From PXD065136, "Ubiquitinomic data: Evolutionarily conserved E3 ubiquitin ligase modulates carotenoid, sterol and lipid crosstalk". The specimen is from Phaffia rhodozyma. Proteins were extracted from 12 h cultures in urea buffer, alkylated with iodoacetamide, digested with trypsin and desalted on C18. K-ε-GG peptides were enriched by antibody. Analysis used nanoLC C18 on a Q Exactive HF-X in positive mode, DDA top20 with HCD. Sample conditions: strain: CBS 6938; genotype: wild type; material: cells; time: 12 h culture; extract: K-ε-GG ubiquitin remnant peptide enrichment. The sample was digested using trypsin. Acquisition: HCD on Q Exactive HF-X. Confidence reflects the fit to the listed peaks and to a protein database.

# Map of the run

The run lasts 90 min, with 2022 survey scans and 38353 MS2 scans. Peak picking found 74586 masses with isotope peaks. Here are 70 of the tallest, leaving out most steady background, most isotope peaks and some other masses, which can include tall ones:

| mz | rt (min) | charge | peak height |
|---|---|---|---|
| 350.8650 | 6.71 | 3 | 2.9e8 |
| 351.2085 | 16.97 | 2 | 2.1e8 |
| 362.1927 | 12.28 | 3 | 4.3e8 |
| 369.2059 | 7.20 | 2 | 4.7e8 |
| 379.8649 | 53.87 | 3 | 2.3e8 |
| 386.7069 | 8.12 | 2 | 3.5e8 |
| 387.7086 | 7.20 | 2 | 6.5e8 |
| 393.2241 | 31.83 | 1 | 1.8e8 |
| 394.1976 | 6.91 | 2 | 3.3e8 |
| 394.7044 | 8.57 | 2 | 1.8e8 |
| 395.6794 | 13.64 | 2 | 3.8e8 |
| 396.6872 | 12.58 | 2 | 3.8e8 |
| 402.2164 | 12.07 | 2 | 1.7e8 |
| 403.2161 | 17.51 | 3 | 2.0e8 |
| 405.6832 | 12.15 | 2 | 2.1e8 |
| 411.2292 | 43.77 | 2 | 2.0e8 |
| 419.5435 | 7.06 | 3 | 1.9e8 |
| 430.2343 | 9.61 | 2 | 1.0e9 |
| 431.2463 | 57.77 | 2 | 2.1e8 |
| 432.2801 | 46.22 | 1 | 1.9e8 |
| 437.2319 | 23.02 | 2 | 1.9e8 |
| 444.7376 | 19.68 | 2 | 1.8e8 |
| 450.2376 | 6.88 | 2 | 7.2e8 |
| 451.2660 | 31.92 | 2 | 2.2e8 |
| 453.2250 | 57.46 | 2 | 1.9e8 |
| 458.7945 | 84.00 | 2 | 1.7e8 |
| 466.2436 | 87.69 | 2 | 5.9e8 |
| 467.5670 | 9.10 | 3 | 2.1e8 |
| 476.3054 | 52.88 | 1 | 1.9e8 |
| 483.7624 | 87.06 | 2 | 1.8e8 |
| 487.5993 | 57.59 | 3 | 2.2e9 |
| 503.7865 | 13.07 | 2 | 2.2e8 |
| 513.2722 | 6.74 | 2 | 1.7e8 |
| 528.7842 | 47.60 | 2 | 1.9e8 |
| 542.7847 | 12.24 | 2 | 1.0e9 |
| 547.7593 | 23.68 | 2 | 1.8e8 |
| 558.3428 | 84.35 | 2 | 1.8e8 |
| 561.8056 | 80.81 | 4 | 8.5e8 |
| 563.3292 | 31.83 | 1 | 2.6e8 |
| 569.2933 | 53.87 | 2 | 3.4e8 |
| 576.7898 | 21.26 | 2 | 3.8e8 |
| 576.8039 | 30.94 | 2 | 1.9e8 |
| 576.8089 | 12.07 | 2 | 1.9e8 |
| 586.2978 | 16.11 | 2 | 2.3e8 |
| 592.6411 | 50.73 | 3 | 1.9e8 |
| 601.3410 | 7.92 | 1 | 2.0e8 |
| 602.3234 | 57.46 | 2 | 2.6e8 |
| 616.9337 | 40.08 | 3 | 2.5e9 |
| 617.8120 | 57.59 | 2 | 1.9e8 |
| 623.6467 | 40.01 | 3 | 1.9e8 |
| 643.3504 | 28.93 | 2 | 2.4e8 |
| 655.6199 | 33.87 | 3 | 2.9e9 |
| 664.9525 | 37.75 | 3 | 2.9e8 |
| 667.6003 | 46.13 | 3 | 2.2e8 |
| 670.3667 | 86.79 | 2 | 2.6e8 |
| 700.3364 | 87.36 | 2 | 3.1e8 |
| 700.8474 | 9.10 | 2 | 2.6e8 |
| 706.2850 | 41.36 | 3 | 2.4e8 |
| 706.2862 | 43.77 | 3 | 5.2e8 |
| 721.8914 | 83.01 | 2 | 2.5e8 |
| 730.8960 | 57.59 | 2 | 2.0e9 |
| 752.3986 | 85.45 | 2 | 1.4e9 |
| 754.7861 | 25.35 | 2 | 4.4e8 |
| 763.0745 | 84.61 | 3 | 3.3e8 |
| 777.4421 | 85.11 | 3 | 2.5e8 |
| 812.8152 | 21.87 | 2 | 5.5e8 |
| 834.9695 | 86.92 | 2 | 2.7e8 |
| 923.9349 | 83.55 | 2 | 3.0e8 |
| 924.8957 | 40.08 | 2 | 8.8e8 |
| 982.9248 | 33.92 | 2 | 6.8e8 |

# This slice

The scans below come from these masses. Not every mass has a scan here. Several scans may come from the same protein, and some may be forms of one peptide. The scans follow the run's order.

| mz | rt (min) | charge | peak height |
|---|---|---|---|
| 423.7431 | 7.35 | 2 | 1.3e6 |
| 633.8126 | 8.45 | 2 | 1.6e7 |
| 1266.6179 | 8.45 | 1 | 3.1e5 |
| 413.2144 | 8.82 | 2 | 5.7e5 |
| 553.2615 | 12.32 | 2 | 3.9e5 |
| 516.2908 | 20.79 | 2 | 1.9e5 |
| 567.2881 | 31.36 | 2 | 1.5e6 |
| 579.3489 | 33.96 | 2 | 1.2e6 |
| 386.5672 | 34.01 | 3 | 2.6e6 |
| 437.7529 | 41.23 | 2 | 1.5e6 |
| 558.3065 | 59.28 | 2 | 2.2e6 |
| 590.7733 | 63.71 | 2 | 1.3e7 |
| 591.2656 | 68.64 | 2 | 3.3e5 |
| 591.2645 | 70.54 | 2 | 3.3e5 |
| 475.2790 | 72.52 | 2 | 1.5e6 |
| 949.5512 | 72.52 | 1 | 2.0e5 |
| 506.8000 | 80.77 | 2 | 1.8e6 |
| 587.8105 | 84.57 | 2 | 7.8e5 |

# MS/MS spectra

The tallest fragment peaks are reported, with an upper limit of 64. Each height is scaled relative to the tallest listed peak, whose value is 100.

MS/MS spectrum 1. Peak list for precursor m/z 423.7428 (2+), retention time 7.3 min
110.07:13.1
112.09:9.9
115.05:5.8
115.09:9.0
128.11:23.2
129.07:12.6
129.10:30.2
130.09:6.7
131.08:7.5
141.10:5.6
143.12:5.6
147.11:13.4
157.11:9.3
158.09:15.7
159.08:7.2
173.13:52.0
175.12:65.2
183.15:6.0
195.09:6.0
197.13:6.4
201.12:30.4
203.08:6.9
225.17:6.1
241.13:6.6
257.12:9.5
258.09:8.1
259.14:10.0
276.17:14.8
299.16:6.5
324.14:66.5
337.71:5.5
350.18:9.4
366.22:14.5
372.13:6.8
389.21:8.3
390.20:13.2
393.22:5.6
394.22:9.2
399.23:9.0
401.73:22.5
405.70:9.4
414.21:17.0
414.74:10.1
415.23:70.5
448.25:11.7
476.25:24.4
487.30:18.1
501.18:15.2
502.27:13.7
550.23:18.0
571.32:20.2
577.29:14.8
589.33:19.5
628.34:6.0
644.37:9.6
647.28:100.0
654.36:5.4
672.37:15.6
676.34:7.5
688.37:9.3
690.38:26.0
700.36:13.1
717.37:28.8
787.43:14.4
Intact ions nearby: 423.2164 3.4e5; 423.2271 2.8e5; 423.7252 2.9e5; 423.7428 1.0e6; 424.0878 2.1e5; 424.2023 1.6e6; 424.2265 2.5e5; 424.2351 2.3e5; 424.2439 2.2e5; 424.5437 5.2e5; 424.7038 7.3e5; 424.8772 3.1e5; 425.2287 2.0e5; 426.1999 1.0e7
Candidate: RLETATR
Conf.: 98%
Protein: Nuclear segregation protein Bfr1 (A0A0F7SQN1, Phaffia rhodozyma)
Annotation:
- precursor-NH3²⁺, 415.23
- y1, 175.12
- y6, 690.38
- b5, 571.32
- y1-NH3, 158.09
- b6, 672.37
- y2, 276.17
- y5, 577.29
- y4, 448.25
- precursor-H2O²⁺, 414.74
- y2-NH3, 259.14
- immonium R-NH3, 112.09
- a6, 644.37
- y1-H2O, 157.11
- b3, 399.23
- b6-H2O, 654.36

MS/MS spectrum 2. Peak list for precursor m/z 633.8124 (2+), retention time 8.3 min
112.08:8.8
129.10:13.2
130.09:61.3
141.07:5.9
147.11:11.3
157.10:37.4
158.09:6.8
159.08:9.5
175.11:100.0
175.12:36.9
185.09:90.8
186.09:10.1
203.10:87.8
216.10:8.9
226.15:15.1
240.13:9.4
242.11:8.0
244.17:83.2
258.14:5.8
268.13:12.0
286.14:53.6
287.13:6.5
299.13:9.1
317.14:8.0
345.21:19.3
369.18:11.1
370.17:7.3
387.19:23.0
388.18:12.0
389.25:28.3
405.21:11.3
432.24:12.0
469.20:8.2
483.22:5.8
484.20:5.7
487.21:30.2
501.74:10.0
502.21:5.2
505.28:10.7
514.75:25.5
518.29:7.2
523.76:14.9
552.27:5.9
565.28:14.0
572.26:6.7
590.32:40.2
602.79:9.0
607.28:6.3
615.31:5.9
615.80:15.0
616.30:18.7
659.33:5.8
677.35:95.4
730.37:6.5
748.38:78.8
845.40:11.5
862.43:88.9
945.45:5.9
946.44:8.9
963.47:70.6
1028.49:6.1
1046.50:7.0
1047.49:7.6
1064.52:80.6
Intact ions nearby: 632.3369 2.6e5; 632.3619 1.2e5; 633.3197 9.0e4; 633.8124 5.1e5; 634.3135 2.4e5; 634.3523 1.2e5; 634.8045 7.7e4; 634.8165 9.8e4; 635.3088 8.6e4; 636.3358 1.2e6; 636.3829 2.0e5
Candidate: TTTTNASGTSTPK
Conf.: 99%
Protein: Nuclear segregation protein Bfr1 (A0A0F7SQN1, Phaffia rhodozyma)
Annotation:
- a2, 175.11
- y7, 677.35
- b2-H2O, 185.09
- y9, 862.43
- b2, 203.10
- y2, 244.17
- y11, 1064.52
- y8, 748.38
- y10, 963.47
- y1-NH3, 130.09
- b3-H2O, 286.14
- y6, 590.32
- b4-H2O, 387.19
- y3, 345.21
- y2-H2O, 226.15
- y11-H2O²⁺, 523.76
- y1-H2O, 129.10
- y4, 432.24
- int(TTNA), 388.18
- y9-NH3, 845.40
- y1, 147.11
- int(NA), 186.09
- int(AS), 159.08
- int(TTN-H2O), 299.13
- int(TN), 216.10
- y10-NH3, 946.44
- int(TTN), 317.14
- y11-NH3, 1047.49
- int(NA-CO), 158.09
- b6-H2O, 572.26
- y8-H2O, 730.37
- int(TNA), 287.13
- int(AS-H2O), 141.07
- y7-H2O, 659.33
- b5-NH3, 502.21

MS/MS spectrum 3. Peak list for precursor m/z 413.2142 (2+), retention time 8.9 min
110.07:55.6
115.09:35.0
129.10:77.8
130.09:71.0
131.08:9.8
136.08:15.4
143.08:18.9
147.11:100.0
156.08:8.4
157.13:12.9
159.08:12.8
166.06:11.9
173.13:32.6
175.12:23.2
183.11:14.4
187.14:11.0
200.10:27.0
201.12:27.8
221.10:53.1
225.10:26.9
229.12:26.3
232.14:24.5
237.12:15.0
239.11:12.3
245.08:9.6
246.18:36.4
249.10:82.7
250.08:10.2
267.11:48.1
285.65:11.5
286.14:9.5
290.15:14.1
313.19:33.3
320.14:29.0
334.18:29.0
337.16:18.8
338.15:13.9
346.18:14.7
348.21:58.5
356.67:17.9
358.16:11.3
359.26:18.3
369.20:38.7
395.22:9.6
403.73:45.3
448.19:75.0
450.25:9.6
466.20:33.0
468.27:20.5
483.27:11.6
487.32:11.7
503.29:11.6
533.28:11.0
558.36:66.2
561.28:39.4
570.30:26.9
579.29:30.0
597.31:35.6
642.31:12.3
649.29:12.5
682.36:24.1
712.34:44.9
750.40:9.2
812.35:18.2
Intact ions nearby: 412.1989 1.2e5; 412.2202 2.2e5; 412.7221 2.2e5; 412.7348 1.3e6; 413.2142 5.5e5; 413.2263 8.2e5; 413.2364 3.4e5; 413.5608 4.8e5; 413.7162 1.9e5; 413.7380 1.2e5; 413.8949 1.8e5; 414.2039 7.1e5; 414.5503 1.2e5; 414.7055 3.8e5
Candidate: LDEVHGR
Conf.: 99%
Protein: Nuclear segregation protein Bfr1 (A0A0F7SQN1, Phaffia rhodozyma)
Annotation:
- immonium H, 110.07
- y6, 712.34
- y3, 369.20
- y5, 597.31
- a2, 201.12
- b2, 229.12
- y2, 232.14
- y1, 175.12
- y4, 468.27
- y6²⁺, 356.67
- y5-H2O²⁺, 290.15
- b3, 358.16
Probably co-isolated: EHAQLVK (2+, m/z 412.73): y1 147.11, y2 246.18, b2 267.11, b3 338.15, y3 359.26, b4 466.20, y4 487.32, y5 558.36, b5 579.29

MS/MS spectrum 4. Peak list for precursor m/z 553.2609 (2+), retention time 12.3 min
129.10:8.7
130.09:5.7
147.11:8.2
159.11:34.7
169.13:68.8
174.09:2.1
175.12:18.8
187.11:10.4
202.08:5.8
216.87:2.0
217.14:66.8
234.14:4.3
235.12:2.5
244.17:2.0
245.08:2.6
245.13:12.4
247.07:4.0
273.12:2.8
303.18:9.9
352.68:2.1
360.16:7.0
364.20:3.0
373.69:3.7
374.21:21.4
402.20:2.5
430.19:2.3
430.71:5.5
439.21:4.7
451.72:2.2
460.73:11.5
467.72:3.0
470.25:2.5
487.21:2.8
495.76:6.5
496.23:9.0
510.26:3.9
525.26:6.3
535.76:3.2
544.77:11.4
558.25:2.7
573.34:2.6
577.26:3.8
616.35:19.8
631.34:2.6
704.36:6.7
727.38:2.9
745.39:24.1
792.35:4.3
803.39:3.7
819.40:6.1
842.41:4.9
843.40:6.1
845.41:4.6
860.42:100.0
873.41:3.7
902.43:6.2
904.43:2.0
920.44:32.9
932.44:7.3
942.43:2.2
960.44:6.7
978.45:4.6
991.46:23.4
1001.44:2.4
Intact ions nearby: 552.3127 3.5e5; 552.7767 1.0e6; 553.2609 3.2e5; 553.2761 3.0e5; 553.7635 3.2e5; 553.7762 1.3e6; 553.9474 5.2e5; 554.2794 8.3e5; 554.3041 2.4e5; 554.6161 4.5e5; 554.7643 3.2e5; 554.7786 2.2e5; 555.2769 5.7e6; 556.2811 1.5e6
Candidate: NSAEPHWHK
Conf.: 90%
Protein: Large ribosomal subunit protein mL59 domain-containing protein (A0A0F7SRH9, Phaffia rhodozyma)
Annotation:
- y1-H2O, 129.10
- y1, 147.11
- y5, 704.36
- b2, 202.08
- y1-NH3, 130.09
- b3, 273.12
- y3, 470.25
- a2, 174.09
- y5²⁺, 352.68

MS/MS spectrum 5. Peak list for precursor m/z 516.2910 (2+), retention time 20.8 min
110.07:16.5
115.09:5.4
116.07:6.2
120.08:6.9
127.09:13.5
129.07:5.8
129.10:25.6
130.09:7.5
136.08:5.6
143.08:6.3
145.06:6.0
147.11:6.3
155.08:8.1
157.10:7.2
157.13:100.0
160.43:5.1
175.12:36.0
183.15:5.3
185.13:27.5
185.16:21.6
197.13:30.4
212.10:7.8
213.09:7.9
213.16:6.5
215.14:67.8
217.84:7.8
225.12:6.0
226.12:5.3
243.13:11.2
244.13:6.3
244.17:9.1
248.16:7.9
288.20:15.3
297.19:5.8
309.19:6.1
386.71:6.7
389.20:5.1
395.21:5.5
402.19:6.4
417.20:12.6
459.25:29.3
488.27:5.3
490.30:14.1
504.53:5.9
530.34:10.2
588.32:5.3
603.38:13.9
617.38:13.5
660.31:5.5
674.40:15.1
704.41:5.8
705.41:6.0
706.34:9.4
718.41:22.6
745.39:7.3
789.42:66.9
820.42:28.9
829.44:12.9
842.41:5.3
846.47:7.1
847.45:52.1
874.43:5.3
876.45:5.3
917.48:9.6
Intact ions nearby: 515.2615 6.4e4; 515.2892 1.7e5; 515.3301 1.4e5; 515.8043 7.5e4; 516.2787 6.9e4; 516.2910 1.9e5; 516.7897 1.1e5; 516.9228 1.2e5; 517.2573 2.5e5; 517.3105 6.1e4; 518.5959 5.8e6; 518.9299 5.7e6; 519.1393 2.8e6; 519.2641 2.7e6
Candidate: AIEDLK[+114.0429]TK
Conf.: 99%
Protein: Nuclear segregation protein Bfr1 (A0A0F7SQN1, Phaffia rhodozyma)
Annotation:
- a2, 157.13
- y6, 847.45
- b2, 185.13
- y1-H2O, 129.10
- y5, 718.41
- y3, 490.30
- y4, 603.38
- y6-H2O, 829.44
- y2, 248.16
- y1-NH3, 130.09
- y1, 147.11

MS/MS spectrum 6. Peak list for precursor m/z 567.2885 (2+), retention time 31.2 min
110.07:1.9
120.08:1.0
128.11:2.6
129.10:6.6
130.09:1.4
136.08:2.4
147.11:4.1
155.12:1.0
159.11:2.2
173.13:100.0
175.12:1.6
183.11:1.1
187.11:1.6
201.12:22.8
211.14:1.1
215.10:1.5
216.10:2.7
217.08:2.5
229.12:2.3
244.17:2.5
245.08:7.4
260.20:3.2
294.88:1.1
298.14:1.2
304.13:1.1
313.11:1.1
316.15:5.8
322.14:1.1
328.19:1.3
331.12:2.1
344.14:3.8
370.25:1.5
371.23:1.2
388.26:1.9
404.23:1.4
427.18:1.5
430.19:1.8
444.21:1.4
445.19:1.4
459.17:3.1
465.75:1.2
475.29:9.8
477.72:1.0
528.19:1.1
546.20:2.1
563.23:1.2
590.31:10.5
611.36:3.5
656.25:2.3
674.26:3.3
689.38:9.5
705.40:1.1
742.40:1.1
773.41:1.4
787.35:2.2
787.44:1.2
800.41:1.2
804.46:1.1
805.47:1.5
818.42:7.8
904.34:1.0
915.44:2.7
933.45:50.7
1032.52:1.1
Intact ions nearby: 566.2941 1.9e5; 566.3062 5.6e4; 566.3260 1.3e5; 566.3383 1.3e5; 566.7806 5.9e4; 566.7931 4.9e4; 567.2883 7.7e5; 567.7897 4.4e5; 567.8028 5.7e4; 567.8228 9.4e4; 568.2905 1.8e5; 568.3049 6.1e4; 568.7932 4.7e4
Candidate: TVDEVDSQIK
Conf.: 99%
Protein: Nuclear segregation protein Bfr1 (A0A0F7SQN1, Phaffia rhodozyma)
Annotation:
- a2, 173.13
- y8, 933.45
- b2, 201.12
- y5, 590.31
- y4, 475.29
- y6, 689.38
- y7, 818.42
- int(DE), 245.08
- y1-H2O, 129.10
- b3, 316.15
- y1, 147.11
- int(VDE), 344.14
- y2, 260.20
- int(DEVD), 459.17
- int(SQ), 216.10
- y8-H2O, 915.44
- int(DE-CO), 217.08
- int(EV), 229.12
- int(DSQ), 331.12
- y3, 388.26
- int(VDSQ), 430.19
- int(VD-CO), 187.11
- b4-H2O, 427.18
- y3-H2O, 370.25
- int(VD), 215.10
- int(DSQI), 444.21
- b4, 445.19
- y1-NH3, 130.09
- y7-H2O, 800.41
- y3-NH3, 371.23
- b3-H2O, 298.14
- b2-H2O, 183.11
- y9, 1032.52
- int(DSQ-H2O), 313.11

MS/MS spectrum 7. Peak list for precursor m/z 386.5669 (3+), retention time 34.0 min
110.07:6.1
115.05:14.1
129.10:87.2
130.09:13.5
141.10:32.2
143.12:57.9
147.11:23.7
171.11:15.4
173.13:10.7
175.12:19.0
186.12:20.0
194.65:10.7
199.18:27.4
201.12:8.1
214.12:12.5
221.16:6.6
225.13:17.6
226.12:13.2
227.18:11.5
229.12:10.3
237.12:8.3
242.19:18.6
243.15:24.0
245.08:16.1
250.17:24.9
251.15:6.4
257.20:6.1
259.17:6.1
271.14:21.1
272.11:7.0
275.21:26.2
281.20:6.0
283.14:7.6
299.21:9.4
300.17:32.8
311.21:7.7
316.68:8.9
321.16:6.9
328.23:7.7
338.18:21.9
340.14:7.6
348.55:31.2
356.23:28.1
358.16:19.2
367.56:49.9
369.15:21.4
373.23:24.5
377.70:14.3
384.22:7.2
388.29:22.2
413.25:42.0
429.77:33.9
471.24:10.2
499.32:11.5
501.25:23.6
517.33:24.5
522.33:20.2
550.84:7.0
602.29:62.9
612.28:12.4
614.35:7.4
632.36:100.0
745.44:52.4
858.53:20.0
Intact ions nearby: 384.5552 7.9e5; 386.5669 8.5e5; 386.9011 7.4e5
Candidate: GK[+114.0429]ILDELKK
Conf.: 99%
Protein: Nuclear segregation protein Bfr1 (A0A0F7SQN1, Phaffia rhodozyma)
Annotation:
- y5, 632.36
- y1-H2O, 129.10
- y6, 745.44
- y8³⁺, 367.56
- b3, 413.25
- y7²⁺, 429.77
- b2, 300.17
- y2, 275.21
- y4-H2O²⁺, 250.17
- y4, 517.33
- y6²⁺, 373.23
- y1, 147.11
- y3, 388.29
- y7, 858.53
- int(LDE), 358.16
- y1-NH3, 130.09
- y4-H2O, 499.32
- y3²⁺, 194.65
- int(ILDE), 471.24
- y5²⁺, 316.68
- b2-NH3, 283.14
- y5-H2O, 614.35
- y8²⁺, 550.84
- y4²⁺, 259.17
- y2-H2O, 257.20

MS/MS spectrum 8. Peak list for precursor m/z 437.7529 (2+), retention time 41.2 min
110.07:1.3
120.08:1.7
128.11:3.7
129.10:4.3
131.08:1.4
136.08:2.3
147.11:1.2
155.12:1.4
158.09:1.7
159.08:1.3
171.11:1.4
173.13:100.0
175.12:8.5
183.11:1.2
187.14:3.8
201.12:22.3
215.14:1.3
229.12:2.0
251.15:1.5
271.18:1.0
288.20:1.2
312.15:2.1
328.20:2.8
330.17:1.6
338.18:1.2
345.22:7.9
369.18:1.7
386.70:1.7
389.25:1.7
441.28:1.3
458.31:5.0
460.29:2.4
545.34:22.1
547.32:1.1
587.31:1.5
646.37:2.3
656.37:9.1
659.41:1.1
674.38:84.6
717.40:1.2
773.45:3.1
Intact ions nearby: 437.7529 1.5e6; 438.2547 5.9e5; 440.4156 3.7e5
Candidate: TVESLGLR
Conf.: 99%
Protein: Large ribosomal subunit protein mL59 domain-containing protein (A0A0F7SRH9, Phaffia rhodozyma)
Annotation:
- a2, 173.13
- y6, 674.38
- b2, 201.12
- y5, 545.34
- y6-H2O, 656.37
- y1, 175.12
- y3, 345.22
- y4, 458.31
- y7, 773.45
- y3-NH3, 328.20
- b3-H2O, 312.15
- int(VE), 229.12
- y1-NH3, 158.09
- b3, 330.17
- int(LG), 171.11
- y4-NH3, 441.28
- y2, 288.20
- b2-H2O, 183.11
- y2-NH3, 271.18

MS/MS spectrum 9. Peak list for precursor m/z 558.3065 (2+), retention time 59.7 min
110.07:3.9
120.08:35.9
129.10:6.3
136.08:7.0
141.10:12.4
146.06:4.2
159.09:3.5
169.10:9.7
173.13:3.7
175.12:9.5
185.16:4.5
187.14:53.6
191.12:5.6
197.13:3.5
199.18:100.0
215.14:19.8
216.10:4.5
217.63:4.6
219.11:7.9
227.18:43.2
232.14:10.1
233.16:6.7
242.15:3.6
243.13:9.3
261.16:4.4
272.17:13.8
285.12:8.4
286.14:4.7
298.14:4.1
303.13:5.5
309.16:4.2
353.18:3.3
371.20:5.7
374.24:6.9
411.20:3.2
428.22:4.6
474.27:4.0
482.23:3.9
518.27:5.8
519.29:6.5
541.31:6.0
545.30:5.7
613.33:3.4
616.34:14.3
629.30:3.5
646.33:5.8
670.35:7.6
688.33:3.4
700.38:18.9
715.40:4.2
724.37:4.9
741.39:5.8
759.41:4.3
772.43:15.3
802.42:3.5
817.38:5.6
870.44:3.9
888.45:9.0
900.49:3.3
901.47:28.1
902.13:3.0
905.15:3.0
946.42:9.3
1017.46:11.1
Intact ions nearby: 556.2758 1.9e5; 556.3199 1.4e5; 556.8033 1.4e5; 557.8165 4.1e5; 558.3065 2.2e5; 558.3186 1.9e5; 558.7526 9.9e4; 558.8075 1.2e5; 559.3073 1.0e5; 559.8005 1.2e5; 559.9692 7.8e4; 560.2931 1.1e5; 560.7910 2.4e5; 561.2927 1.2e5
Candidate: TIEGVAALEGR
Conf.: 99%
Protein: Nuclear segregation protein Bfr1 (A0A0F7SQN1, Phaffia rhodozyma)
Annotation:
- a2, 187.14
- y9, 901.47
- b2, 215.14
- y8, 772.43
- y6, 616.34
- y2, 232.14
- y1, 175.12
- y5, 545.30
- int(EGV), 286.14
- y7, 715.40
- y4, 474.27
- int(VAA), 242.15
- b2-H2O, 197.13

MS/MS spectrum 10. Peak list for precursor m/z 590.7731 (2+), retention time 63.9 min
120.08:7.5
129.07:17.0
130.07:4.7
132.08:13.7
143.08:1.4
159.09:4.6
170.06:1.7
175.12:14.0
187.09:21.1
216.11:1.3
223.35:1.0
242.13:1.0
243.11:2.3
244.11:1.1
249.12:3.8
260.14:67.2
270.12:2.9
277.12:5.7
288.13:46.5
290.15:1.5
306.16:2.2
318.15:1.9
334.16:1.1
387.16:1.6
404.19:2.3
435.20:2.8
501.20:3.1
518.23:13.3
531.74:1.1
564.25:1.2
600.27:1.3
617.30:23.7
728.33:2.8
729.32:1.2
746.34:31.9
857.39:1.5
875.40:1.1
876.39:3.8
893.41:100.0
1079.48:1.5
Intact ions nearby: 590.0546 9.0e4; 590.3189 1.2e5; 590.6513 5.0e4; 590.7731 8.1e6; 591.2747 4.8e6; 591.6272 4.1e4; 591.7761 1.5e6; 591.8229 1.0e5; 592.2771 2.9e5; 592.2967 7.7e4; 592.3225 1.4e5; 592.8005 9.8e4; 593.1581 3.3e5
Candidate: TWFEVNNDR
Conf.: 99%
Protein: Nuclear segregation protein Bfr1 (A0A0F7SQN1, Phaffia rhodozyma)
Annotation:
- y7, 893.41
- a2, 260.14
- b2, 288.13
- y6, 746.34
- y5, 617.30
- y1, 175.12
- y4, 518.23
- immonium F, 120.08
- int(FE), 277.12
- immonium W, 159.09
- y7-NH3, 876.39
- int(FE-CO), 249.12
- y4-NH3, 501.20
- b2-H2O, 270.12
- y6-H2O, 728.33
- b3, 435.20
- y3, 404.19
- int(WF-CO), 306.16
- y3-NH3, 387.16
- y8, 1079.48
- y2, 290.15
- y5-NH3, 600.27
- b4, 564.25
- y6-NH3, 729.32
- int(WF), 334.16
- y8-NH3²⁺, 531.74
- y7-H2O, 875.40

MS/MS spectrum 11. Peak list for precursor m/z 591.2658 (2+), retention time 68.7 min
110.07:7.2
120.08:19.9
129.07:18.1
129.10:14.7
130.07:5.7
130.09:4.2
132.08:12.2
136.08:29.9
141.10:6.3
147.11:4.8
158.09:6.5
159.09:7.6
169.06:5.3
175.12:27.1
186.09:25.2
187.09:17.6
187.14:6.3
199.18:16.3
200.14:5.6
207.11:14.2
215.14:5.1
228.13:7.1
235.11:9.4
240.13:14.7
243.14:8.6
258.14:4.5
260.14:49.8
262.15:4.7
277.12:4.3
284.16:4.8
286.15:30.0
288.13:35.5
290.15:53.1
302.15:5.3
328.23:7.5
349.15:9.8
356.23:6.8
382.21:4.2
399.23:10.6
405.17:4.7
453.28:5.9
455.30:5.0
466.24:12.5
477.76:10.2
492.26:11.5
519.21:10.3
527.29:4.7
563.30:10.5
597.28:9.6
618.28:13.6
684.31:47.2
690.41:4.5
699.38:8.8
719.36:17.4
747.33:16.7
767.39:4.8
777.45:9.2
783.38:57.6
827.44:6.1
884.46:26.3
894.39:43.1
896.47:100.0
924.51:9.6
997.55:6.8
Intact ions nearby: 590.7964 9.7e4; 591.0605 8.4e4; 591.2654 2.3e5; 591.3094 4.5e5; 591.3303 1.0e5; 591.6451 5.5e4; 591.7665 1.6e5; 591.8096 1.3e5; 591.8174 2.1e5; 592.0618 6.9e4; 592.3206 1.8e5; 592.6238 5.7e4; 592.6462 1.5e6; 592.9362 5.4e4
Relative to scan 10, this peptide measures about 0.99 Da heavier. Shared peaks include that scan's b2, y1 and y2. Shifted by that mass: scan 10's y3 to 405.17, y4 to 519.21, y5 to 618.28, y6 to 747.33, y7 to 894.39.
Candidate: TWFEVNN[+0.9840]DR
Conf.: 99%
Protein: Nuclear segregation protein Bfr1 (A0A0F7SQN1, Phaffia rhodozyma)
Annotation:
- y2, 290.15
- a2, 260.14
- y7, 894.39
- b2, 288.13
- y1, 175.12
- immonium F, 120.08
- y6, 747.33
- y5, 618.28
- y4, 519.21
- immonium W, 159.09
- y1-NH3, 158.09
- y3, 405.17

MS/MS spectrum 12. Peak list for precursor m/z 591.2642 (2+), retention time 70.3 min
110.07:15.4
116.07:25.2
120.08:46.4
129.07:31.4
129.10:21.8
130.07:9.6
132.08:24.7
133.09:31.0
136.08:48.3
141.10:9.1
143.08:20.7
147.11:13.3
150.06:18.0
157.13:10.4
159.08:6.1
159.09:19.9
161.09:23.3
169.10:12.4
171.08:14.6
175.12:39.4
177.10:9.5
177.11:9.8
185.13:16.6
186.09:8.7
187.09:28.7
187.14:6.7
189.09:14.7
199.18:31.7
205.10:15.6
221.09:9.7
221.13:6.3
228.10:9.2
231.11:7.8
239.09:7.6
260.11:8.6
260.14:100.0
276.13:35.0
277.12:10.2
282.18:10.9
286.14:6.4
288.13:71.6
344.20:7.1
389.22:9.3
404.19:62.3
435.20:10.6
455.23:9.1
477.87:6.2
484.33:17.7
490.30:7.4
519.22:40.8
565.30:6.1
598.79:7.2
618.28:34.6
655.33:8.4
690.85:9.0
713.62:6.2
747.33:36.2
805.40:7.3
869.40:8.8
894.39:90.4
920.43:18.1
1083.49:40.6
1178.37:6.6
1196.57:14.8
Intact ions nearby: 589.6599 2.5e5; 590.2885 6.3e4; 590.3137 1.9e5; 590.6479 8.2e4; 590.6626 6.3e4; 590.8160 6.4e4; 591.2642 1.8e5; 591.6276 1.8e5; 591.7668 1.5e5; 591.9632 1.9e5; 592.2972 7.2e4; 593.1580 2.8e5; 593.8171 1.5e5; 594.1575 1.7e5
Same precursor as scan 11, but 2 min later. A modification may sit on another residue here, which would move the fragments between the two sites. Recurring here: that scan's b2, y1, y4, y5, y6 and y7.
Candidate: TWFEVN[+0.9840]NDR
Conf.: 98%
Protein: Nuclear segregation protein Bfr1 (A0A0F7SQN1, Phaffia rhodozyma)
Annotation:
- a2, 260.14
- y7, 894.39
- b2, 288.13
- y3, 404.19
- immonium F, 120.08
- y4, 519.22
- y1, 175.12
- y6, 747.33
- y5, 618.28
- immonium W, 159.09
- b3, 435.20
- int(FE), 277.12

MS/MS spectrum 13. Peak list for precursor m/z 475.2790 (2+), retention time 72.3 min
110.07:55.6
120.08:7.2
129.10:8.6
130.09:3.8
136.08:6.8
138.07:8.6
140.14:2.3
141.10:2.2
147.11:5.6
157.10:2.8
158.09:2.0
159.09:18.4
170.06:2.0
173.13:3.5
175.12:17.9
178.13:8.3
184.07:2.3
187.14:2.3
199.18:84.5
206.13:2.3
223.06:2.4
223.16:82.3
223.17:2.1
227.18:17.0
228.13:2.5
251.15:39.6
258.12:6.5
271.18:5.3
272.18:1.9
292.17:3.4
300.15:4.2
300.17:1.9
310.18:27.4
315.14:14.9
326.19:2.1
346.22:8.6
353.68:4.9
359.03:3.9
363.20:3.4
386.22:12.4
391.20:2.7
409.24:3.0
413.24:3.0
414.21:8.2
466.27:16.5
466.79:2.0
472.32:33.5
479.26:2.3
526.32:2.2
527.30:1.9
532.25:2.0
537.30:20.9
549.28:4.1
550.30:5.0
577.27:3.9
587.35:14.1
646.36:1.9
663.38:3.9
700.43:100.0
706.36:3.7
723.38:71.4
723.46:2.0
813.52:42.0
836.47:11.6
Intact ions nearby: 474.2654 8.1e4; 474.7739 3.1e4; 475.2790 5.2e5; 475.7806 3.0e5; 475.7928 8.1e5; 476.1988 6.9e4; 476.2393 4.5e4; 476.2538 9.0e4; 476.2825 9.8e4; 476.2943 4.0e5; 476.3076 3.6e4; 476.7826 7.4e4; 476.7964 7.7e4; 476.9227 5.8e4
Candidate: IIWAGVYK
Conf.: 99%
Protein: Large ribosomal subunit protein mL59 domain-containing protein (A0A0F7SRH9, Phaffia rhodozyma)
Annotation:
- a2, 199.18
- y6, 723.38
- y2, 310.18
- y5, 537.30
- immonium W, 159.09
- b2, 227.18
- y4, 466.27
- int(WAG), 315.14
- y7, 836.47
- y1-H2O, 129.10
- int(WAGV), 414.21
- immonium Y, 136.08
- y1, 147.11
- y6-NH3²⁺, 353.68
- y1-NH3, 130.09
- y6-NH3, 706.36
- y2-H2O, 292.17
- y3, 409.24
- int(AGVY), 391.20
- int(AGV), 228.13
Probably co-isolated: HILDALLR (2+, m/z 475.79): y1 175.12, b2 251.15, y4 472.32, b4 479.26, b5 550.30, y5 587.35, b6 663.38, y6 700.43, y7 813.52

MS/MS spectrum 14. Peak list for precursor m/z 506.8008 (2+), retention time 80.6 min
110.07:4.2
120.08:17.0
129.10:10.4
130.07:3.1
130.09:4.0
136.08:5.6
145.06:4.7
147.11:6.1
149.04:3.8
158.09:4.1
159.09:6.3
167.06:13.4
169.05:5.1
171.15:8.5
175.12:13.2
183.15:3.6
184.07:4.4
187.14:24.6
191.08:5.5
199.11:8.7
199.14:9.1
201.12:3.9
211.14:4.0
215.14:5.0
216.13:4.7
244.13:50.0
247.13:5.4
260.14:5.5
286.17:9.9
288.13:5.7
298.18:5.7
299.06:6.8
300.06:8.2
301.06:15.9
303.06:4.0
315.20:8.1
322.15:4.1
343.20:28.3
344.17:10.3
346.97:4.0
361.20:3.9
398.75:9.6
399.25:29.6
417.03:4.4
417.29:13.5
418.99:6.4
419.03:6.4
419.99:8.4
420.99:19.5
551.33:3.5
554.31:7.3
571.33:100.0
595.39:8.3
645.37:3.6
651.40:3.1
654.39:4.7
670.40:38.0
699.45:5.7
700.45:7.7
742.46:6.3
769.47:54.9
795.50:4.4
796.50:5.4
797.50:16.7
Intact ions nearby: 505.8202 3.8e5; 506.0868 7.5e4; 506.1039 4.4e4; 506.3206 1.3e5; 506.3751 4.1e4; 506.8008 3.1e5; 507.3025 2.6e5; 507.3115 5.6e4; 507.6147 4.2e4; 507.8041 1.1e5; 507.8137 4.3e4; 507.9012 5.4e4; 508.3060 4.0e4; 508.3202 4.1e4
Candidate: SGVVVPIWR
Conf.: 99%
Protein: Large ribosomal subunit protein mL59 domain-containing protein (A0A0F7SRH9, Phaffia rhodozyma)
Annotation:
- y4, 571.33
- y6, 769.47
- b3, 244.13
- y5, 670.40
- b4, 343.20
- y1, 175.12
- y2-NH3, 344.17
- y4²⁺, 286.17
- int(VV), 199.14
- int(VV-CO), 171.15
- a4, 315.20
- y4-NH3, 554.31
- immonium W, 159.09
- b2, 145.06
- a3, 216.13
- y1-NH3, 158.09
- int(PI), 211.14
- y2, 361.20
- int(PI-CO), 183.15

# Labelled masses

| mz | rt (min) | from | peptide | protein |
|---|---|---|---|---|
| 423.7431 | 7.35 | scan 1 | RLETATR | Nuclear segregation protein Bfr1 (A0A0F7SQN1) |
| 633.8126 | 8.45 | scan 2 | TTTTNASGTSTPK | Nuclear segregation protein Bfr1 (A0A0F7SQN1) |
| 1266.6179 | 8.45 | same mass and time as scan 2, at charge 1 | TTTTNASGTSTPK | Nuclear segregation protein Bfr1 (A0A0F7SQN1) |
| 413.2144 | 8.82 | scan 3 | LDEVHGR | Nuclear segregation protein Bfr1 (A0A0F7SQN1) |
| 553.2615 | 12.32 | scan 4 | NSAEPHWHK | Large ribosomal subunit protein mL59 domain-containing protein (A0A0F7SRH9) |
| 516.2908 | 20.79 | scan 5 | AIEDLK[+114.0429]TK | Nuclear segregation protein Bfr1 (A0A0F7SQN1) |
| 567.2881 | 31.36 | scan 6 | TVDEVDSQIK | Nuclear segregation protein Bfr1 (A0A0F7SQN1) |
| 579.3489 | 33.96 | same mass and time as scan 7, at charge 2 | GK[+114.0429]ILDELKK | Nuclear segregation protein Bfr1 (A0A0F7SQN1) |
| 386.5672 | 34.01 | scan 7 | GK[+114.0429]ILDELKK | Nuclear segregation protein Bfr1 (A0A0F7SQN1) |
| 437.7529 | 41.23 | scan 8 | TVESLGLR | Large ribosomal subunit protein mL59 domain-containing protein (A0A0F7SRH9) |
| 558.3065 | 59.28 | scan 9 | TIEGVAALEGR | Nuclear segregation protein Bfr1 (A0A0F7SQN1) |
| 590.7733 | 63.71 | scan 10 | TWFEVNNDR | Nuclear segregation protein Bfr1 (A0A0F7SQN1) |
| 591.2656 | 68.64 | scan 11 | TWFEVNN[+0.9840]DR | Nuclear segregation protein Bfr1 (A0A0F7SQN1) |
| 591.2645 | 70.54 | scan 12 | TWFEVN[+0.9840]NDR | Nuclear segregation protein Bfr1 (A0A0F7SQN1) |
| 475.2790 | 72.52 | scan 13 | IIWAGVYK | Large ribosomal subunit protein mL59 domain-containing protein (A0A0F7SRH9) |
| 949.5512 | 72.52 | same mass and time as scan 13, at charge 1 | IIWAGVYK | Large ribosomal subunit protein mL59 domain-containing protein (A0A0F7SRH9) |
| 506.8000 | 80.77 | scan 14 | SGVVVPIWR | Large ribosomal subunit protein mL59 domain-containing protein (A0A0F7SRH9) |
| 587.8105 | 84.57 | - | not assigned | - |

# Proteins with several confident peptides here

- Scans 1, 2, 3, 5, 6, 7, 9, 10, 11 and 12: 8 peptides of Nuclear segregation protein Bfr1 (A0A0F7SQN1, Phaffia rhodozyma). These scans cover residues 9-21, 101-109, 132-141, 245-251, 293-299, 340-350, 437-444 and 446-454 of its 546 residues.
- Scans 4, 8, 13 and 14: 4 peptides of Large ribosomal subunit protein mL59 domain-containing protein (A0A0F7SRH9, Phaffia rhodozyma). These scans cover residues 19-26, 39-47, 50-58 and 182-189 of its 279 residues.